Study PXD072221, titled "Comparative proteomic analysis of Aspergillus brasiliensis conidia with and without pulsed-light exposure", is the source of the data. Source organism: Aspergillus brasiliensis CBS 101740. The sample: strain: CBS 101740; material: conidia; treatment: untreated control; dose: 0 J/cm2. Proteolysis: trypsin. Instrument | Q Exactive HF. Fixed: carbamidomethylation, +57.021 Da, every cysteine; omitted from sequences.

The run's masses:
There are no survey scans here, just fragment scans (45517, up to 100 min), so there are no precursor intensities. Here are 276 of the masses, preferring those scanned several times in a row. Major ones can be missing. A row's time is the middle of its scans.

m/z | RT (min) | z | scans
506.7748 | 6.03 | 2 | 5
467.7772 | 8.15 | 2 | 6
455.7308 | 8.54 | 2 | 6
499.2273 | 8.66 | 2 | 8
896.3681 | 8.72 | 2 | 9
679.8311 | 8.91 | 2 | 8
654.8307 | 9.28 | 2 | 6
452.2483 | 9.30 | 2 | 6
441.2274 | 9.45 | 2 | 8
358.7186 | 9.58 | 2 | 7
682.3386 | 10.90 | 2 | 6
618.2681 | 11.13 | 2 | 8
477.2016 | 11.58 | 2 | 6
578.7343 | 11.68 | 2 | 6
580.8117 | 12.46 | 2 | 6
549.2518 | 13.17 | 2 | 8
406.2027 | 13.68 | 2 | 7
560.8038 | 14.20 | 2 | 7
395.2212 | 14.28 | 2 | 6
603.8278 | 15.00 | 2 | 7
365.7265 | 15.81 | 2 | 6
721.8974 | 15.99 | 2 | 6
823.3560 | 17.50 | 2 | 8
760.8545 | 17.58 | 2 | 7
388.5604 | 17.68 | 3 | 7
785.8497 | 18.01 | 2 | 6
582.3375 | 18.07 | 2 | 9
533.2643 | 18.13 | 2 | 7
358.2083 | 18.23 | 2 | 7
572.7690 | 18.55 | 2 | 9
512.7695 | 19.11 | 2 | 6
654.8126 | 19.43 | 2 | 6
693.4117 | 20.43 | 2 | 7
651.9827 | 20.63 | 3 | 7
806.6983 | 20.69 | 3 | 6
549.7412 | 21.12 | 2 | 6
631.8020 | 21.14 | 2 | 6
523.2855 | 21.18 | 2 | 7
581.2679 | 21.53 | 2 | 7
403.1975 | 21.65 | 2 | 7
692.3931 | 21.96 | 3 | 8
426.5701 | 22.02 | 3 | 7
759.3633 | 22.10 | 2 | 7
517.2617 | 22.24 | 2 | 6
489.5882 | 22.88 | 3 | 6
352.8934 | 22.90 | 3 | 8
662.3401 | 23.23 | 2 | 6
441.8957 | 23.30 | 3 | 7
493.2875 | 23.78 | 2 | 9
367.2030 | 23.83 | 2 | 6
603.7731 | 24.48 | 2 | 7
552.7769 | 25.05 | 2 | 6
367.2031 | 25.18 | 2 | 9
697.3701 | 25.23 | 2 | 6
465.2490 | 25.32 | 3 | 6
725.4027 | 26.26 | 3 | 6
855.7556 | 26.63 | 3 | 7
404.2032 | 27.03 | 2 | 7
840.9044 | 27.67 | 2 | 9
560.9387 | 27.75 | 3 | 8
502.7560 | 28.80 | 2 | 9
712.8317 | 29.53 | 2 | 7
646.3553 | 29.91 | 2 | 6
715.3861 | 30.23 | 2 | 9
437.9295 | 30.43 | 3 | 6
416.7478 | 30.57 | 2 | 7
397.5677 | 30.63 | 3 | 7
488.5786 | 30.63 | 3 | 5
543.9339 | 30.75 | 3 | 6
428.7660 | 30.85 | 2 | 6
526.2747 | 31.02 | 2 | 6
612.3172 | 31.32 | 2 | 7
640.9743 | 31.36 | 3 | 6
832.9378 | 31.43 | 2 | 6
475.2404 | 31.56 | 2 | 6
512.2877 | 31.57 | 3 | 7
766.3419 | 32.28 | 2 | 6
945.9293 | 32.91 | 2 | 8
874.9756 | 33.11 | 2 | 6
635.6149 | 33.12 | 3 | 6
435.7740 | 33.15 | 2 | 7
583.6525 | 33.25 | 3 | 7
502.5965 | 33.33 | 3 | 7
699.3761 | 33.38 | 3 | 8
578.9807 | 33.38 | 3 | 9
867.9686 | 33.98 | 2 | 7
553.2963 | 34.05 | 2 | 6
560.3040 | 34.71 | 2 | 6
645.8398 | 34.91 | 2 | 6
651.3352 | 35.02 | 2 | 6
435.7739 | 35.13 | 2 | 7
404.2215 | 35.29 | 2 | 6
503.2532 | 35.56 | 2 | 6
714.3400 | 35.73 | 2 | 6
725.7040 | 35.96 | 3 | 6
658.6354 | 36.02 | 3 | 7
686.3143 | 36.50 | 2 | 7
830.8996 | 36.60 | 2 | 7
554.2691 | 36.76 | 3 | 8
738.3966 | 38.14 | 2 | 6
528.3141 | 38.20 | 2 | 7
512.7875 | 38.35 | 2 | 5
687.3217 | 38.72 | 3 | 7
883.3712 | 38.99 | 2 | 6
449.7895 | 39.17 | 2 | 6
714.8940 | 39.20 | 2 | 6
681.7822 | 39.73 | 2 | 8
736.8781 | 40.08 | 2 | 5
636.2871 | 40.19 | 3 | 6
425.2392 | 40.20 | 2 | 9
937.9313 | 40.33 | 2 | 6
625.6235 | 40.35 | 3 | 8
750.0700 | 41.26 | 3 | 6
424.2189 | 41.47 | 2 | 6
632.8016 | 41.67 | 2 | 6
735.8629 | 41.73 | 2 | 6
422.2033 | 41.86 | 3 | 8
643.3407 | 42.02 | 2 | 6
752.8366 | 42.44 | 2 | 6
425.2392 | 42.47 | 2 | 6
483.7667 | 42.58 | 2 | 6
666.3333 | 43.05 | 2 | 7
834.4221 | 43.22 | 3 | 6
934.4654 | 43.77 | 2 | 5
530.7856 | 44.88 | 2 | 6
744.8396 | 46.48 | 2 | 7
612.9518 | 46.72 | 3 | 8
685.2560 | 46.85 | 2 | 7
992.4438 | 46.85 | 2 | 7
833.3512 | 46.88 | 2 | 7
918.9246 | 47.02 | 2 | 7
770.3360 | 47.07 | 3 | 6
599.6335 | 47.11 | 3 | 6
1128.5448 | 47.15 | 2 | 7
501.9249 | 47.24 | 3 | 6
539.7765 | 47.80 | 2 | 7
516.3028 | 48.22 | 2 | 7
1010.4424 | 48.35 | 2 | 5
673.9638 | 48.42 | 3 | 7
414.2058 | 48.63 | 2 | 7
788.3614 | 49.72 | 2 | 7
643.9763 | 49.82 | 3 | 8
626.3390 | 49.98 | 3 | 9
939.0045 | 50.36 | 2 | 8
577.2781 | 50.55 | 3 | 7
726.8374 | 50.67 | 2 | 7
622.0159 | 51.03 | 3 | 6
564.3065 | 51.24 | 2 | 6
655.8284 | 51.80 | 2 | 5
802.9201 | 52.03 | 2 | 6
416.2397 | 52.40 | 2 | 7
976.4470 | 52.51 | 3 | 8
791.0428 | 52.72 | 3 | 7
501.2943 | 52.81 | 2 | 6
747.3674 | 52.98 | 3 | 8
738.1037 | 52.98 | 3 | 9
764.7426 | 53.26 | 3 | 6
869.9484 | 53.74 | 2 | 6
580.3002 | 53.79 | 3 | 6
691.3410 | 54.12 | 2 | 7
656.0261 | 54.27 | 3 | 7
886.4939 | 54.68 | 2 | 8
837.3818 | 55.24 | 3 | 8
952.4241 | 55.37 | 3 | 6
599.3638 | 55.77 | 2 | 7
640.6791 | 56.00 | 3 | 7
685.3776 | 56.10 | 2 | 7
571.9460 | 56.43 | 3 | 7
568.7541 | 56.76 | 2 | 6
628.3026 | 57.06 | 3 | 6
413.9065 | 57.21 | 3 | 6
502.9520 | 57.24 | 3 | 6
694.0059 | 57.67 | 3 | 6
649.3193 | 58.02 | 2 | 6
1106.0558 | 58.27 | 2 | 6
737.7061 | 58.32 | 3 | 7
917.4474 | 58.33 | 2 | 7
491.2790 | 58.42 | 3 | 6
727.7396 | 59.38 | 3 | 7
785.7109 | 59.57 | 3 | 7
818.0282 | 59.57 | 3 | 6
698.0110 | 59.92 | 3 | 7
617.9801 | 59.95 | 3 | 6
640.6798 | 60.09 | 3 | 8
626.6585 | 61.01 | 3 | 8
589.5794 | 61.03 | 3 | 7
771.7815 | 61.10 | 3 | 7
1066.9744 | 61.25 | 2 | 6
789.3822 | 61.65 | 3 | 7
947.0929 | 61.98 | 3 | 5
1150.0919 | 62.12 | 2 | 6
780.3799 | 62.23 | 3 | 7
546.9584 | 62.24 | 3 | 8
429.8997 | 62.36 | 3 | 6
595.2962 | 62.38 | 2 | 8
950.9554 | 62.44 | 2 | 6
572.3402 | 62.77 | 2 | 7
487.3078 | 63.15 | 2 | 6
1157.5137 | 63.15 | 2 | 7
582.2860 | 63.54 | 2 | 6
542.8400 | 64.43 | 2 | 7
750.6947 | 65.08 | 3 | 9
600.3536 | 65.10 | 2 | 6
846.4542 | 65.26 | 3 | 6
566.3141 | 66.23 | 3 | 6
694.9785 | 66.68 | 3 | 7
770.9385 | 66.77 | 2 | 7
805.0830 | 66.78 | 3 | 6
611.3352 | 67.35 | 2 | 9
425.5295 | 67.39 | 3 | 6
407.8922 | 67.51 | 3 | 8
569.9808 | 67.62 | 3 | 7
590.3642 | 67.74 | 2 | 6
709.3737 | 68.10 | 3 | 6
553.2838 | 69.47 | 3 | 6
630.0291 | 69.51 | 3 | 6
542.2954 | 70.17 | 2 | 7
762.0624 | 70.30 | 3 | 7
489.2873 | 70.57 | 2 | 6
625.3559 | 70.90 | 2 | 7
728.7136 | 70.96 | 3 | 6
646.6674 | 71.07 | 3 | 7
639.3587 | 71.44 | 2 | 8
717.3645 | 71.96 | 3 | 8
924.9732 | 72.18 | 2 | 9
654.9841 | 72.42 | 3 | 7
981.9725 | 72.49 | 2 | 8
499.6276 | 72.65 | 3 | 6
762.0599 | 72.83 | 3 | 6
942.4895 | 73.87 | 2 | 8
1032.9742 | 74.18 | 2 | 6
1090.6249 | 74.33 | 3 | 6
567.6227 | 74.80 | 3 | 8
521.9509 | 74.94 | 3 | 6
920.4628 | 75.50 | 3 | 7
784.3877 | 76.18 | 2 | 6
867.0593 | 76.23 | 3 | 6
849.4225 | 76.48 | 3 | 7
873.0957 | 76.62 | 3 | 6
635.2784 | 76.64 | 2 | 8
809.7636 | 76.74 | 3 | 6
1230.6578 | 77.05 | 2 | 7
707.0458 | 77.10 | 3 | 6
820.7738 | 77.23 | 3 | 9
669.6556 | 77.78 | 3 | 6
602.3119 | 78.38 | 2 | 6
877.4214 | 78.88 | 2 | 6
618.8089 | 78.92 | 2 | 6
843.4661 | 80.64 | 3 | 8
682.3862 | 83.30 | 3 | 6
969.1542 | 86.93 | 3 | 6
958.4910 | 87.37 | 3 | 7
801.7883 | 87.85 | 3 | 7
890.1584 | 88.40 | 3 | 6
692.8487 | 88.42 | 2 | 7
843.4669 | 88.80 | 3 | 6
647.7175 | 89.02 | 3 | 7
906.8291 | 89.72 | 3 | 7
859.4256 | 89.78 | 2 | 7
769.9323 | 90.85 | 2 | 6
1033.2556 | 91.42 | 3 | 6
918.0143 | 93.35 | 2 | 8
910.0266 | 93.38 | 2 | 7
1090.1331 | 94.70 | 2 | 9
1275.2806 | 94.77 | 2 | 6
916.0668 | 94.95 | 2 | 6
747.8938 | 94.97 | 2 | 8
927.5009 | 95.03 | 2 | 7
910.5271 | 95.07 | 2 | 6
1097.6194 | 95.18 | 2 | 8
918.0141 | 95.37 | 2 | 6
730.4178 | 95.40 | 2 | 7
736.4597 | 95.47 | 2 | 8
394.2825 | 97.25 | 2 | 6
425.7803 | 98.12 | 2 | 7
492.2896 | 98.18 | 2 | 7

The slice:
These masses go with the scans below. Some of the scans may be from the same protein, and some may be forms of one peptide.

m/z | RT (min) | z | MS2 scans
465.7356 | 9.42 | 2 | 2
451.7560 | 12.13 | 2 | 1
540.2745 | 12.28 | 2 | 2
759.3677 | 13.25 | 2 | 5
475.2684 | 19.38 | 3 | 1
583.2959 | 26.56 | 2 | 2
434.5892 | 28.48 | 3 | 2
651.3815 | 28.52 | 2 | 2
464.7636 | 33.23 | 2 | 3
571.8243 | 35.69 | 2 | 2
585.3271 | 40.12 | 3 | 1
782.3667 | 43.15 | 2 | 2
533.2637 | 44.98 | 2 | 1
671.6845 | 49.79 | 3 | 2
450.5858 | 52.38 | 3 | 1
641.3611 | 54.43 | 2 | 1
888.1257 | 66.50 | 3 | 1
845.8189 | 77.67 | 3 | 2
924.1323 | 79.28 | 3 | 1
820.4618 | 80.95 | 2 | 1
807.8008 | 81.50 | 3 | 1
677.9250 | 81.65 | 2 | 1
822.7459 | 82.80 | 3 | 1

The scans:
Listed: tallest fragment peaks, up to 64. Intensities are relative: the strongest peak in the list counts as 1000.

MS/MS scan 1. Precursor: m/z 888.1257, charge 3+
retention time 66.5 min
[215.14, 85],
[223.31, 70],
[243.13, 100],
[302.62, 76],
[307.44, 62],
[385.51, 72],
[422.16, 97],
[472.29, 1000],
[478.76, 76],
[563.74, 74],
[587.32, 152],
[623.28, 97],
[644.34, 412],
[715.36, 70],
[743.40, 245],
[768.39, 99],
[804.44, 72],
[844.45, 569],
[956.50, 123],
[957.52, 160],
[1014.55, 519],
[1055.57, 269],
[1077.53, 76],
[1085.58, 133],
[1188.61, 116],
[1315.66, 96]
Identified fragments:
* 472.29 = y_4
* 587.32 = y_5
* 644.34 = y_6
* 743.40 = y_7
* 844.45 = y_8
* 957.52 = y_9
* 1014.55 = y_10
* 1085.58 = y_11
* 243.13 = b_2
* 715.36 = b_7
* 956.50 = b_9
* 478.76 = b_9(2+)
* 1055.57 = b_10
* 215.14 = a_2
Candidate: IEGDKATIQVYEETAGLTVGDPVTR
Chance of being right: 99%
Other contenders: none in contention

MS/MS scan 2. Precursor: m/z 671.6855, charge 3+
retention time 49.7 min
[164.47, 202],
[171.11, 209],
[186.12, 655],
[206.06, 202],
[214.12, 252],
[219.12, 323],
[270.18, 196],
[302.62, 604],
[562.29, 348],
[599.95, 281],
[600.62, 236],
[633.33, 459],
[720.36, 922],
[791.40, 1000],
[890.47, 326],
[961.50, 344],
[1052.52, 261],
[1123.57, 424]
Identified fragments:
* 633.33 = y_6
* 720.36 = y_7
* 791.40 = y_8
* 890.47 = y_9
* 961.50 = y_10
* 214.12 = b_2
* 1052.52 = b_10
* 1123.57 = b_11
* 562.29 = b_11(2+)
* 186.12 = a_2
* 171.11 = int VA
* 270.18 = int VVA
Candidate: NVTDVSHTVVAVASSSNVAR
Chance of being right: 90%
Other contenders: none in contention

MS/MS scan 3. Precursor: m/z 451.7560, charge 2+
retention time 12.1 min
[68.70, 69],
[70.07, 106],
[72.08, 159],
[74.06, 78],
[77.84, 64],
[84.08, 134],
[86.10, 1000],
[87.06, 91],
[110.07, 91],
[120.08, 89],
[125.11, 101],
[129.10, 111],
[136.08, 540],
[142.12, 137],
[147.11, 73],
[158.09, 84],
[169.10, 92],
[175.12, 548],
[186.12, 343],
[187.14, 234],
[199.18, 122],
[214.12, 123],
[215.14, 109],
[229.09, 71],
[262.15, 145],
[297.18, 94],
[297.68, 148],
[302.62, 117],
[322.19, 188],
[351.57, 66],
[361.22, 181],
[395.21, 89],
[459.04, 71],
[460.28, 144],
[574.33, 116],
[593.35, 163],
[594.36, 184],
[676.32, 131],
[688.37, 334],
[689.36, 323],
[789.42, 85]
Identified fragments:
* 175.12 = y_1
* 262.15 = y_2
* 361.22 = y_3
* 460.28 = y_4
* 574.33 = y_5
* 688.37 = y_6
* 789.42 = y_7
* 395.21 = y_7(2+)
* 215.14 = b_2
* 158.09 = y_1-NH3
* 187.14 = a_2
* 186.12 = int NV-CO
* 214.12 = int NV
* 229.09 = int NN
* 72.08 = imm(V)
* 74.06 = imm(T)
* 86.10 = imm(L/I)
* 87.06 = imm(N)
Candidate: LTNNVVSR
Chance of being right: 99%
Other contenders: none in contention

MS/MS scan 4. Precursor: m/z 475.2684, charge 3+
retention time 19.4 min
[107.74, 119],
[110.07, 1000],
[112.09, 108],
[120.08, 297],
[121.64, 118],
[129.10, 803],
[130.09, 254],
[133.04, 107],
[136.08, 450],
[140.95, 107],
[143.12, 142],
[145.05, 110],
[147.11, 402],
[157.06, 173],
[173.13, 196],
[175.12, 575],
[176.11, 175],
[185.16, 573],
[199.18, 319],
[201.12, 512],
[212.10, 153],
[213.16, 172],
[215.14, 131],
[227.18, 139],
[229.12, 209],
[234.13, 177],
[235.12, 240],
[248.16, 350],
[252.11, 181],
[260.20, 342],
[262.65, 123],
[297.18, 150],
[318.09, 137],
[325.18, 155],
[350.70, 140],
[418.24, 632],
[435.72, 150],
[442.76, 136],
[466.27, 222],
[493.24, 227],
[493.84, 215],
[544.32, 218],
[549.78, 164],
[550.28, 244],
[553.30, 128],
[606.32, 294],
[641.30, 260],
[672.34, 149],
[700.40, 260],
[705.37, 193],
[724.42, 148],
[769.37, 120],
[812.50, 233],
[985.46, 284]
Identified fragments:
* 175.12 = y_1
* 641.30 = y_5
* 435.72 = y_7(2+)
* 985.46 = y_8
* 493.24 = y_8(2+)
* 549.78 = y_9(2+)
* 606.32 = y_10(2+)
* 213.16 = b_2
* 185.16 = a_2
* 110.07 = imm(H)
* 112.09 = imm(R-NH3)
Candidate: VILIDTKEEHAR
Chance of being right: 99%
Other contenders: none in contention

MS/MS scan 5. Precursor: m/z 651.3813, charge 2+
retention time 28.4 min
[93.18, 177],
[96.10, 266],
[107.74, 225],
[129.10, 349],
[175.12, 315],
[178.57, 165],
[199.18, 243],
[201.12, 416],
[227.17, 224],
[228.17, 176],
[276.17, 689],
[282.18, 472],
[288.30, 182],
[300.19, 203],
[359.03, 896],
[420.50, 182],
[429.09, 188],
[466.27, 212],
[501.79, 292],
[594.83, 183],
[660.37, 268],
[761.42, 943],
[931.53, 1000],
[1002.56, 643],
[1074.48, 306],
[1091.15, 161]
Identified fragments:
* 175.12 = y_1
* 660.37 = y_6
* 761.42 = y_7
* 931.53 = y_9
* 466.27 = y_9(2+)
* 1002.56 = y_10
* 501.79 = y_10(2+)
* 594.83 = y_12(2+)
* 201.12 = b_2
* 300.19 = b_3
* 282.18 = b_3-H2O
Candidate: ISVAGITSGNVKR
Chance of being right: 99%
Other contenders: none in contention

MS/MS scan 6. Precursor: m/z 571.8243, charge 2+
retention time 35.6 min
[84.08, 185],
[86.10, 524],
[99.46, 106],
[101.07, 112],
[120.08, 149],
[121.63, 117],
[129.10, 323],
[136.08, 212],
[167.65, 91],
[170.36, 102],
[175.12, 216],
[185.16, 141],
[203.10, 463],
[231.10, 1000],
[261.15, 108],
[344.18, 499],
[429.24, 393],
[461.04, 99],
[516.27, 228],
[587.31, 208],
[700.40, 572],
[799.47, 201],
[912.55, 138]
Identified fragments:
* 261.15 = y_3
* 429.24 = y_5
* 516.27 = y_6
* 587.31 = y_7
* 700.40 = y_8
* 799.47 = y_9
* 912.55 = y_10
* 231.10 = b_2
* 344.18 = b_3
* 129.10 = y_1-H2O
* 203.10 = a_2
* 84.08 = imm(K-NH3)
* 86.10 = imm(L/I)
Candidate: TELVIASPAGGK
Chance of being right: 99%
Other contenders: none in contention

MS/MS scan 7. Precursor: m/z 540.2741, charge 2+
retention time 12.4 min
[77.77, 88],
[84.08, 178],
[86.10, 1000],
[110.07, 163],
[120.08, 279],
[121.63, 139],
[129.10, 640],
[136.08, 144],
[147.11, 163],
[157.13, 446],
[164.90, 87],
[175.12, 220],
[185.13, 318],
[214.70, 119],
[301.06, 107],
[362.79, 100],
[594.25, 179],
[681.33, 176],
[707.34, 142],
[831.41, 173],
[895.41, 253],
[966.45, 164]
Identified fragments:
* 147.11 = y_1
* 594.25 = y_5
* 707.34 = y_6
* 895.41 = y_8
* 966.45 = y_9
* 185.13 = b_2
* 129.10 = y_1-H2O
* 831.41 = y_8-CH4SO
* 157.13 = a_2
* 84.08 = imm(K-NH3)
* 86.10 = imm(L/I)
Candidate: IASTIM[+15.9949]NDAK
Chance of being right: 99%
Other contenders: none in contention

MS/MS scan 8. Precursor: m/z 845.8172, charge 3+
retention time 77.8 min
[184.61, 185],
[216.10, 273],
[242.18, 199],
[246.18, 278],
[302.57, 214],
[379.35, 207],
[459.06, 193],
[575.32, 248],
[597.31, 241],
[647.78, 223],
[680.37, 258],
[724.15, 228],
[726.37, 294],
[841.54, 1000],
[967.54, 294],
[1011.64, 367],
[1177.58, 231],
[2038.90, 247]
Identified fragments:
* 246.18 = y_2
* 841.54 = y_9
* 1011.64 = y_11
* 242.18 = b_2
* 967.54 = b_9
* 216.10 = int NT
Candidate: IKPGDTLIEPTSGNTGIGLALVAAVK
Chance of being right: 60%
Other contenders: something unlisted (prob. 40%)

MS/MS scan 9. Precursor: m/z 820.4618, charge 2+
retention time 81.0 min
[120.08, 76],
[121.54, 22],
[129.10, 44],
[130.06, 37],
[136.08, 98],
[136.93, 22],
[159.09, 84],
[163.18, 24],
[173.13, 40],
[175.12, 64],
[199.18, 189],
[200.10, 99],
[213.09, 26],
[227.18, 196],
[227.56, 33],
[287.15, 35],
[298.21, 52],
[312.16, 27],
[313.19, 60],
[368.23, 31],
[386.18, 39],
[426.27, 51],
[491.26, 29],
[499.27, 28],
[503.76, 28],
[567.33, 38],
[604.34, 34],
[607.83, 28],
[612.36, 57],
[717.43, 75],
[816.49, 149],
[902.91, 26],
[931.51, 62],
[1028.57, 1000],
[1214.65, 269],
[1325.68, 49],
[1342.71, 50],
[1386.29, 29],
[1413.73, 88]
Identified fragments:
* 175.12 = y_1
* 491.26 = y_4
* 604.34 = y_5
* 717.43 = y_6
* 816.49 = y_7
* 931.51 = y_8
* 1028.57 = y_9
* 1214.65 = y_10
* 607.83 = y_10(2+)
* 1342.71 = y_11
* 227.18 = b_2
* 298.21 = b_3
* 426.27 = b_4
* 612.36 = b_5
* 1325.68 = y_11-NH3
* 199.18 = a_2
* 200.10 = int AQ
* 213.09 = int PD
* 313.19 = int LAQ
* 386.18 = int AQW
* 499.27 = int LAQW
* 159.09 = imm(W)
Candidate: LLAQWPDVLLNTTR
Chance of being right: 99%
Other contenders: none in contention

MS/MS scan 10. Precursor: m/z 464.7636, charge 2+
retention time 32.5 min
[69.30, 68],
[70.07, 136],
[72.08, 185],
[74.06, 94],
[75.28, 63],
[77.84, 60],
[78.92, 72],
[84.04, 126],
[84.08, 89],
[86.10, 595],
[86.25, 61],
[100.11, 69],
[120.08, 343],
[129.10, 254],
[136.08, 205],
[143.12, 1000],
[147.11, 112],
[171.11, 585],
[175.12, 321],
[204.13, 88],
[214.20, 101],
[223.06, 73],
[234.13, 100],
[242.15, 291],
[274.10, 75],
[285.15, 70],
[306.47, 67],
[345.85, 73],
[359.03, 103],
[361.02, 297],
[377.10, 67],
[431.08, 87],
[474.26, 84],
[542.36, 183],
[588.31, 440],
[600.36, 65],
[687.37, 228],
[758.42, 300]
Identified fragments:
* 175.12 = y_1
* 474.26 = y_4
* 588.31 = y_5
* 687.37 = y_6
* 758.42 = y_7
* 171.11 = b_2
* 242.15 = b_3
* 143.12 = a_2
* 285.15 = int AVN
* 72.08 = imm(V)
* 86.10 = imm(L/I)
Candidate: GIAVNALDR
Chance of being right: 99%
Other contenders: none in contention

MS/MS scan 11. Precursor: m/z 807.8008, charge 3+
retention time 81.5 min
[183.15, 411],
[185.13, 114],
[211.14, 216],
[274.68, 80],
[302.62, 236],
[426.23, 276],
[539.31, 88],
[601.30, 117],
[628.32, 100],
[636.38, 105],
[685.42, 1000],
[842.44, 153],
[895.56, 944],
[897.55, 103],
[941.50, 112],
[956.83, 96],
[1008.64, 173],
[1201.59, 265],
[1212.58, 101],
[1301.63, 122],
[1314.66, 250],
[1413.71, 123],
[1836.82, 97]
Identified fragments:
* 685.42 = y_6
* 895.56 = y_8
* 1008.64 = y_9
* 185.13 = b_2
* 1201.59 = b_11
* 601.30 = b_11(2+)
* 1314.66 = b_12
* 183.15 = int LP-CO
* 211.14 = int LP
* 426.23 = int PSLQ
* 539.31 = int PSLQI
Candidate: IAWTNSLDKGDLVLPIPSLQIK
Chance of being right: 90%
Other contenders: none in contention

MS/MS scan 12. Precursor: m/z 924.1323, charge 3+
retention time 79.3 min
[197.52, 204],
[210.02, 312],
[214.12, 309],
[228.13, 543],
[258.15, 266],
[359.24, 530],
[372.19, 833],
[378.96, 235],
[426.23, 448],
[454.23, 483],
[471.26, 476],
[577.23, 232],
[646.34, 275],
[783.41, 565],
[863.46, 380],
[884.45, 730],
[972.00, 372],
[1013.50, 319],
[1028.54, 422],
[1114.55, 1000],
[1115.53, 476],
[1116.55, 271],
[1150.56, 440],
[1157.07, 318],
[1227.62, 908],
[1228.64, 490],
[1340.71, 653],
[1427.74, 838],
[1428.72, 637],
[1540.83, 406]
Identified fragments:
* 359.24 = y_3
* 646.34 = y_6
* 783.41 = y_7
* 884.45 = y_8
* 1013.50 = y_9
* 1114.55 = y_10
* 1227.62 = y_11
* 1340.71 = y_12
* 1427.74 = y_13
* 1540.83 = y_14
* 972.00 = y_18(2+)
* 1028.54 = y_19(2+)
* 1150.56 = y_21(2+)
* 258.15 = b_3
* 372.19 = b_4
* 471.26 = b_5
* 1115.53 = b_11
* 454.23 = b_5-NH3
* 214.12 = int NV
* 228.13 = int LN
Candidate: SGLNVDELDTAN[+0.9840]LSLLTETHATDLAR
Chance of being right: 75%
Other contenders: something unlisted (prob. 25%)

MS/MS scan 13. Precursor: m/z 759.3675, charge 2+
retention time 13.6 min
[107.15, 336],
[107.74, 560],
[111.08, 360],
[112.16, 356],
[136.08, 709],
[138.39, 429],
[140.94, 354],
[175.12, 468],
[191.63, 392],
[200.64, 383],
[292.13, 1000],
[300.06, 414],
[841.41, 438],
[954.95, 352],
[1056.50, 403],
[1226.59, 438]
Identified fragments: no ion series assigned
Candidate: no reliable match

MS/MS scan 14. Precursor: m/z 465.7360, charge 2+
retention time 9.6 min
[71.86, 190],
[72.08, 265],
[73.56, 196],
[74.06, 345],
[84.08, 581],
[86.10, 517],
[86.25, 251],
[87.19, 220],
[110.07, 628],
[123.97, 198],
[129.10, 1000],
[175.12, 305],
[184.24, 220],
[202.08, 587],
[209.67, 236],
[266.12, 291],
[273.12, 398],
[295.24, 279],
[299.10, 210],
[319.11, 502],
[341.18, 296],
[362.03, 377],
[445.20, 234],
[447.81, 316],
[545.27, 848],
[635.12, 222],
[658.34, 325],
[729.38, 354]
Identified fragments:
* 175.12 = y_1
* 545.27 = y_5
* 202.08 = b_2
* 273.12 = b_3
* 86.10 = imm(L/I)
Candidate: SNALGSPER
Chance of being right: 99%
Other contenders: none in contention

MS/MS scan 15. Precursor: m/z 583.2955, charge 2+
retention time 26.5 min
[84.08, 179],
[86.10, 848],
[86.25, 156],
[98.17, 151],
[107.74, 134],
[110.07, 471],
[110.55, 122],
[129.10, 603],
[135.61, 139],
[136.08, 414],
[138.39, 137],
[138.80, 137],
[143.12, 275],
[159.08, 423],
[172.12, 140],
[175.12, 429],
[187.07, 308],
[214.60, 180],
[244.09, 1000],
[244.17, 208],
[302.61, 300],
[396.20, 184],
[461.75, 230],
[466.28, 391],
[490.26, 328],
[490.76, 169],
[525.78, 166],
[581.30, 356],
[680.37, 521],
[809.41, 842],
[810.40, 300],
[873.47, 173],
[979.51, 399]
Identified fragments:
* 175.12 = y_1
* 466.28 = y_3
* 581.30 = y_4
* 680.37 = y_5
* 809.41 = y_6
* 461.75 = y_7(2+)
* 979.51 = y_8
* 490.26 = y_8(2+)
* 525.78 = y_9(2+)
* 187.07 = b_2
* 244.09 = b_3
* 396.20 = y_6-H2O(2+)
* 810.40 = b_8-H2O
* 159.08 = a_2
* 84.08 = imm(K-NH3)
* 86.10 = imm(L/I)
* 136.08 = imm(Y)
Candidate: DAGLEVDKYR
Chance of being right: 99%
Other contenders: none in contention

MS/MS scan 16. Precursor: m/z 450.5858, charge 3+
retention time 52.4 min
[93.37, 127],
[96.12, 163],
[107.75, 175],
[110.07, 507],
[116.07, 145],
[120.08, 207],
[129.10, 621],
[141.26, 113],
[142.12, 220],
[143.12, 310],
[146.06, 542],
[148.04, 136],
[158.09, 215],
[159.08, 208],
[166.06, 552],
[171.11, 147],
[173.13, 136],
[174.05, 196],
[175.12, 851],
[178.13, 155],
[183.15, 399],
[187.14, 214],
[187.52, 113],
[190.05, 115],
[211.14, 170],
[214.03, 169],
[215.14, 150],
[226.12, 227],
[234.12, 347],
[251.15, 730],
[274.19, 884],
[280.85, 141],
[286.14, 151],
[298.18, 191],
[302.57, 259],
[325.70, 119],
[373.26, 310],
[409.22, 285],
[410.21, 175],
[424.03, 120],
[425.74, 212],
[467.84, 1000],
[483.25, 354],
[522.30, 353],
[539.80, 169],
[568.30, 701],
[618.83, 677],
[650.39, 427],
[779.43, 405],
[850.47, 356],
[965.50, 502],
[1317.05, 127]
Identified fragments:
* 175.12 = y_1
* 409.22 = y_3
* 522.30 = y_4
* 650.39 = y_5
* 325.70 = y_5(2+)
* 779.43 = y_6
* 850.47 = y_7
* 425.74 = y_7(2+)
* 965.50 = y_8
* 483.25 = y_8(2+)
* 539.80 = y_9(2+)
* 568.30 = y_10(2+)
* 618.83 = y_11(2+)
* 215.14 = b_2
* 158.09 = y_1-NH3
* 187.14 = a_2
* 286.14 = int GLD
* 120.08 = imm(F)
Candidate: ITGLDAEKIFSR
Chance of being right: 99%
Other contenders: none in contention

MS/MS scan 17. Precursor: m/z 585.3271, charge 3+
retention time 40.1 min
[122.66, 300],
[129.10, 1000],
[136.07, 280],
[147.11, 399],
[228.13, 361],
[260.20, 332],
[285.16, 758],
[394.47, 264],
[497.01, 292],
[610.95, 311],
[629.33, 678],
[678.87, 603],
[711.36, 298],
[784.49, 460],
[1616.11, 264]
Identified fragments:
* 147.11 = y_1
* 260.20 = y_2
* 784.49 = y_7
* 629.33 = y_11(2+)
* 678.87 = y_12(2+)
* 228.13 = b_2
* 285.16 = b_3
* 129.10 = y_1-H2O
Candidate: INGIVSEQEGPIKELK
Chance of being right: 90%
Other contenders: none in contention

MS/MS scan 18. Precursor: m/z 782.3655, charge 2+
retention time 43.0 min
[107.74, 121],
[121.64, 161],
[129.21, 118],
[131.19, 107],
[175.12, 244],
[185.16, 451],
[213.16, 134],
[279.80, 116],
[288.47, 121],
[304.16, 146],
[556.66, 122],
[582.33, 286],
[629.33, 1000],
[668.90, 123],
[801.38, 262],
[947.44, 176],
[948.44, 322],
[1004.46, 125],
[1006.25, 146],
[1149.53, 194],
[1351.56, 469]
Identified fragments:
* 175.12 = y_1
* 304.16 = y_2
* 629.33 = y_5
* 801.38 = y_7
* 948.44 = y_8
* 1149.53 = y_10
* 1351.56 = y_12
* 213.16 = b_2
* 185.16 = a_2
Candidate: VISDNSFGDPVEER
Chance of being right: 99%
Other contenders: none in contention

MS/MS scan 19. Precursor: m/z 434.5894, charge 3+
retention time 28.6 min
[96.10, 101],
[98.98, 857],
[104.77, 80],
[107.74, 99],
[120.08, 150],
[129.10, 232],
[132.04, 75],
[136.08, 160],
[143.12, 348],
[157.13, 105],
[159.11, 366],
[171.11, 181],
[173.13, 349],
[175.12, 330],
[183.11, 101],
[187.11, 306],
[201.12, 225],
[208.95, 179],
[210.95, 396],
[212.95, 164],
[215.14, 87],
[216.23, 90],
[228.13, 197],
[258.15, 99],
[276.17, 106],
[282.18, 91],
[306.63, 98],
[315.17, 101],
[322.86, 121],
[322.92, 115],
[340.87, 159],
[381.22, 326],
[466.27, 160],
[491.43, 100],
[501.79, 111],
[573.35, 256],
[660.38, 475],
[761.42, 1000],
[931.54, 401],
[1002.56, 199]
Same neutral mass as scan 5, in a different charge state and at about the same time. Recurring here: scan 5's b_2, y_1, y_6, y_7, y_9, y_9(2+), y_10 and y_10(2+).
Identified fragments:
* 175.12 = y_1
* 573.35 = y_5
* 660.38 = y_6
* 761.42 = y_7
* 381.22 = y_7(2+)
* 931.54 = y_9
* 466.27 = y_9(2+)
* 1002.56 = y_10
* 501.79 = y_10(2+)
* 201.12 = b_2
* 183.11 = b_2-H2O
* 282.18 = b_3-H2O
* 173.13 = a_2
* 143.12 = int VA-CO
* 159.11 = int SV-CO
* 171.11 = int VA
* 187.11 = int SV
* 215.14 = int IT
* 228.13 = int VAG
* 258.15 = int SVA
* 315.17 = int SVAG
Candidate: ISVAGITSGNVKR
Chance of being right: 99%
Other contenders: none in contention

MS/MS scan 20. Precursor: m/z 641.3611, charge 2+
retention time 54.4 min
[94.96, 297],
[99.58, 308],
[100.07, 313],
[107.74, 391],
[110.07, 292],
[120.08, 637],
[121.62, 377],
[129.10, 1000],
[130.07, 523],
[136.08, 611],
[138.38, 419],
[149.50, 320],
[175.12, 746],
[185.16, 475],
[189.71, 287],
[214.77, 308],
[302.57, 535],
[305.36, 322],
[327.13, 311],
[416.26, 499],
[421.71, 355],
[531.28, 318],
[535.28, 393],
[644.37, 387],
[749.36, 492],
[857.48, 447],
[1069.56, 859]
Identified fragments:
* 175.12 = y_1
* 416.26 = y_3
* 531.28 = y_4
* 644.37 = y_5
* 857.48 = y_7
* 1069.56 = y_9
* 535.28 = y_9(2+)
* 185.16 = a_2
* 327.13 = int PDN
Candidate: IVPDNVLDIQR
Chance of being right: 99%
Other contenders: none in contention

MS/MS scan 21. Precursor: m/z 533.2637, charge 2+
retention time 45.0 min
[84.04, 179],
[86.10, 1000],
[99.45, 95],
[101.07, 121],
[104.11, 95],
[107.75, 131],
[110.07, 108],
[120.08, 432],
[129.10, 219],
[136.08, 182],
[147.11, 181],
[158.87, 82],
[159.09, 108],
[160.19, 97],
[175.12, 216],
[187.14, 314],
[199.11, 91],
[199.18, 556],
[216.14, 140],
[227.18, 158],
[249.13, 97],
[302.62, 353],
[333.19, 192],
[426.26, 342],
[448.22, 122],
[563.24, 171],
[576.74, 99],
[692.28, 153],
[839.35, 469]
Identified fragments:
* 175.12 = y_1
* 333.19 = y_3
* 448.22 = y_4
* 563.24 = y_5
* 692.28 = y_6
* 839.35 = y_7
* 227.18 = b_2
* 199.18 = a_2
* 84.04 = imm(E-H2O)
* 86.10 = imm(L/I)
* 120.08 = imm(F)
Candidate: LLFEDDGTR
Chance of being right: 99%
Other contenders: none in contention

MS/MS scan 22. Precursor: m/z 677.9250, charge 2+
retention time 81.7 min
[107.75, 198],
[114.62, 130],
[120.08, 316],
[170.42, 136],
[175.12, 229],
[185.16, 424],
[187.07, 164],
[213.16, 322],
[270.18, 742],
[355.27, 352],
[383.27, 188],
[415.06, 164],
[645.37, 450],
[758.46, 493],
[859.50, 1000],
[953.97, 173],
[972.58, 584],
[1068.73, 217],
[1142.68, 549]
Identified fragments:
* 175.12 = y_1
* 645.37 = y_6
* 758.46 = y_7
* 859.50 = y_8
* 972.58 = y_9
* 1142.68 = y_11
* 213.16 = b_2
* 270.18 = b_3
* 383.27 = b_4
* 185.16 = a_2
* 355.27 = a_4
Candidate: LVGLLTLGNVLSR
Chance of being right: 99%
Other contenders: none in contention

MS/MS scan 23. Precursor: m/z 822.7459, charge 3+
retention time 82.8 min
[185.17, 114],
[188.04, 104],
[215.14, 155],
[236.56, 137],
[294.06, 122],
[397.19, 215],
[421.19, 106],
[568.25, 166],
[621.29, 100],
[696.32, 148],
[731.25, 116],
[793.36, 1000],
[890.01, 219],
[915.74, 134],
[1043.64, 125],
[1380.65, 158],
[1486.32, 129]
Identified fragments:
* 421.19 = y_4
* 568.25 = y_5
* 696.32 = y_7
* 793.36 = y_8
* 397.19 = y_8(2+)
* 1380.65 = y_14
* 185.17 = a_2
Candidate: VLDSLFPSVQGGTVCIPGAFGCGK
Chance of being right: 60%
Other contenders: something unlisted (prob. 40%)

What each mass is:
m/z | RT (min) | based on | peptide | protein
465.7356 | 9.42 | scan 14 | SNALGSPER | V-type proton ATPase catalytic subunit A (A0A1L9UVR8)
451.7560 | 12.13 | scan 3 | LTNNVVSR | arginine--tRNA ligase (A0A1L9UXA7)
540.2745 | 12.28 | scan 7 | IASTIM[+15.9949]NDAK | Aspartate aminotransferase (A0A1L9UGV4)
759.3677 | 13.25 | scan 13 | not assigned | -
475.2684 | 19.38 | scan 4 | VILIDTKEEHAR | Mitochondrial import inner membrane translocase subunit TIM50 (A0A1L9UMI2)
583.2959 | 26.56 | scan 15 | DAGLEVDKYR | Aspartate aminotransferase (A0A1L9UGV4)
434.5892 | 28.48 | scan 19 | ISVAGITSGNVKR | Aspartate aminotransferase (A0A1L9UGV4)
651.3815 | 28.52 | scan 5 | ISVAGITSGNVKR | Aspartate aminotransferase (A0A1L9UGV4)
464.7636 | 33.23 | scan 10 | GIAVNALDR | V-type proton ATPase catalytic subunit A (A0A1L9UVR8)
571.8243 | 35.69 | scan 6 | TELVIASPAGGK | D-lactate dehydratase (A0A1L9UKH0)
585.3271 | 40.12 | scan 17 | INGIVSEQEGPIKELK | arginine--tRNA ligase (A0A1L9UXA7)
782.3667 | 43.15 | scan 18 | VISDNSFGDPVEER | D-xylose 1-dehydrogenase (NADP(+), D-xylono-1,5-lactone-forming) (A0A1L9UN42)
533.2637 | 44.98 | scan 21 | LLFEDDGTR | Serum paraoxonase/arylesterase family protein (A0A1L9V3F1)
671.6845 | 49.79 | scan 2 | NVTDVSHTVVAVASSSNVAR | D-xylose 1-dehydrogenase (NADP(+), D-xylono-1,5-lactone-forming) (A0A1L9UN42)
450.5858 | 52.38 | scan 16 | ITGLDAEKIFSR | arginine--tRNA ligase (A0A1L9UXA7)
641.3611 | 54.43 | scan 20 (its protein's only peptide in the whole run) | IVPDNVLDIQR | MoaB/Mog domain-containing protein (A0A1L9U590) (rests on one peptide)
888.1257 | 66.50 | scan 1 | IEGDKATIQVYEETAGLTVGDPVTR | V-type proton ATPase catalytic subunit A (A0A1L9UVR8)
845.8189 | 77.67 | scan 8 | IKPGDTLIEPTSGNTGIGLALVAAVK (uncertain) | Cystathionine beta-synthase (A0A1L9U784), if the peptide is right
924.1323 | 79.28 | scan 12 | SGLNVDELDTAN[+0.9840]LSLLTETHATDLAR (uncertain) | arginine--tRNA ligase (A0A1L9UXA7), if the peptide is right
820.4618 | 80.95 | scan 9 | LLAQWPDVLLNTTR | arginine--tRNA ligase (A0A1L9UXA7)
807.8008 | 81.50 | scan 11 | IAWTNSLDKGDLVLPIPSLQIK | arginine--tRNA ligase (A0A1L9UXA7)
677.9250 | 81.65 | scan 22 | LVGLLTLGNVLSR | Cystathionine beta-synthase (A0A1L9U784)
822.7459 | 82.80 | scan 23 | VLDSLFPSVQGGTVCIPGAFGCGK (uncertain) | V-type proton ATPase catalytic subunit A (A0A1L9UVR8), if the peptide is right

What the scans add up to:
- Scans 1, 10 and 14: 3 peptides of V-type proton ATPase catalytic subunit A (ASPBRDRAFT_116868, A0A1L9UVR8). These scans cover residues 51-75, 115-123 and 386-394 of its 604 residues. Scan 23 may belong here too.
- Scans 2 and 18: 2 peptides of D-xylose 1-dehydrogenase (NADP(+), D-xylono-1,5-lactone-forming) (ASPBRDRAFT_176823, A0A1L9UN42). These scans cover residues 32-51 and 163-176 of its 386 residues.
- Scans 3, 9, 11, 16 and 17: 5 peptides of arginine--tRNA ligase (ASPBRDRAFT_26772, A0A1L9UXA7). These scans cover residues 49-82, 121-128, 239-254 and 569-582 of its 646 residues. Scan 12 may belong here too.
- Scans 5, 7, 15 and 19: 3 peptides of Aspartate aminotransferase (ASPBRDRAFT_75586, A0A1L9UGV4). These scans cover residues 170-179, 325-334 and 407-419 of its 429 residues.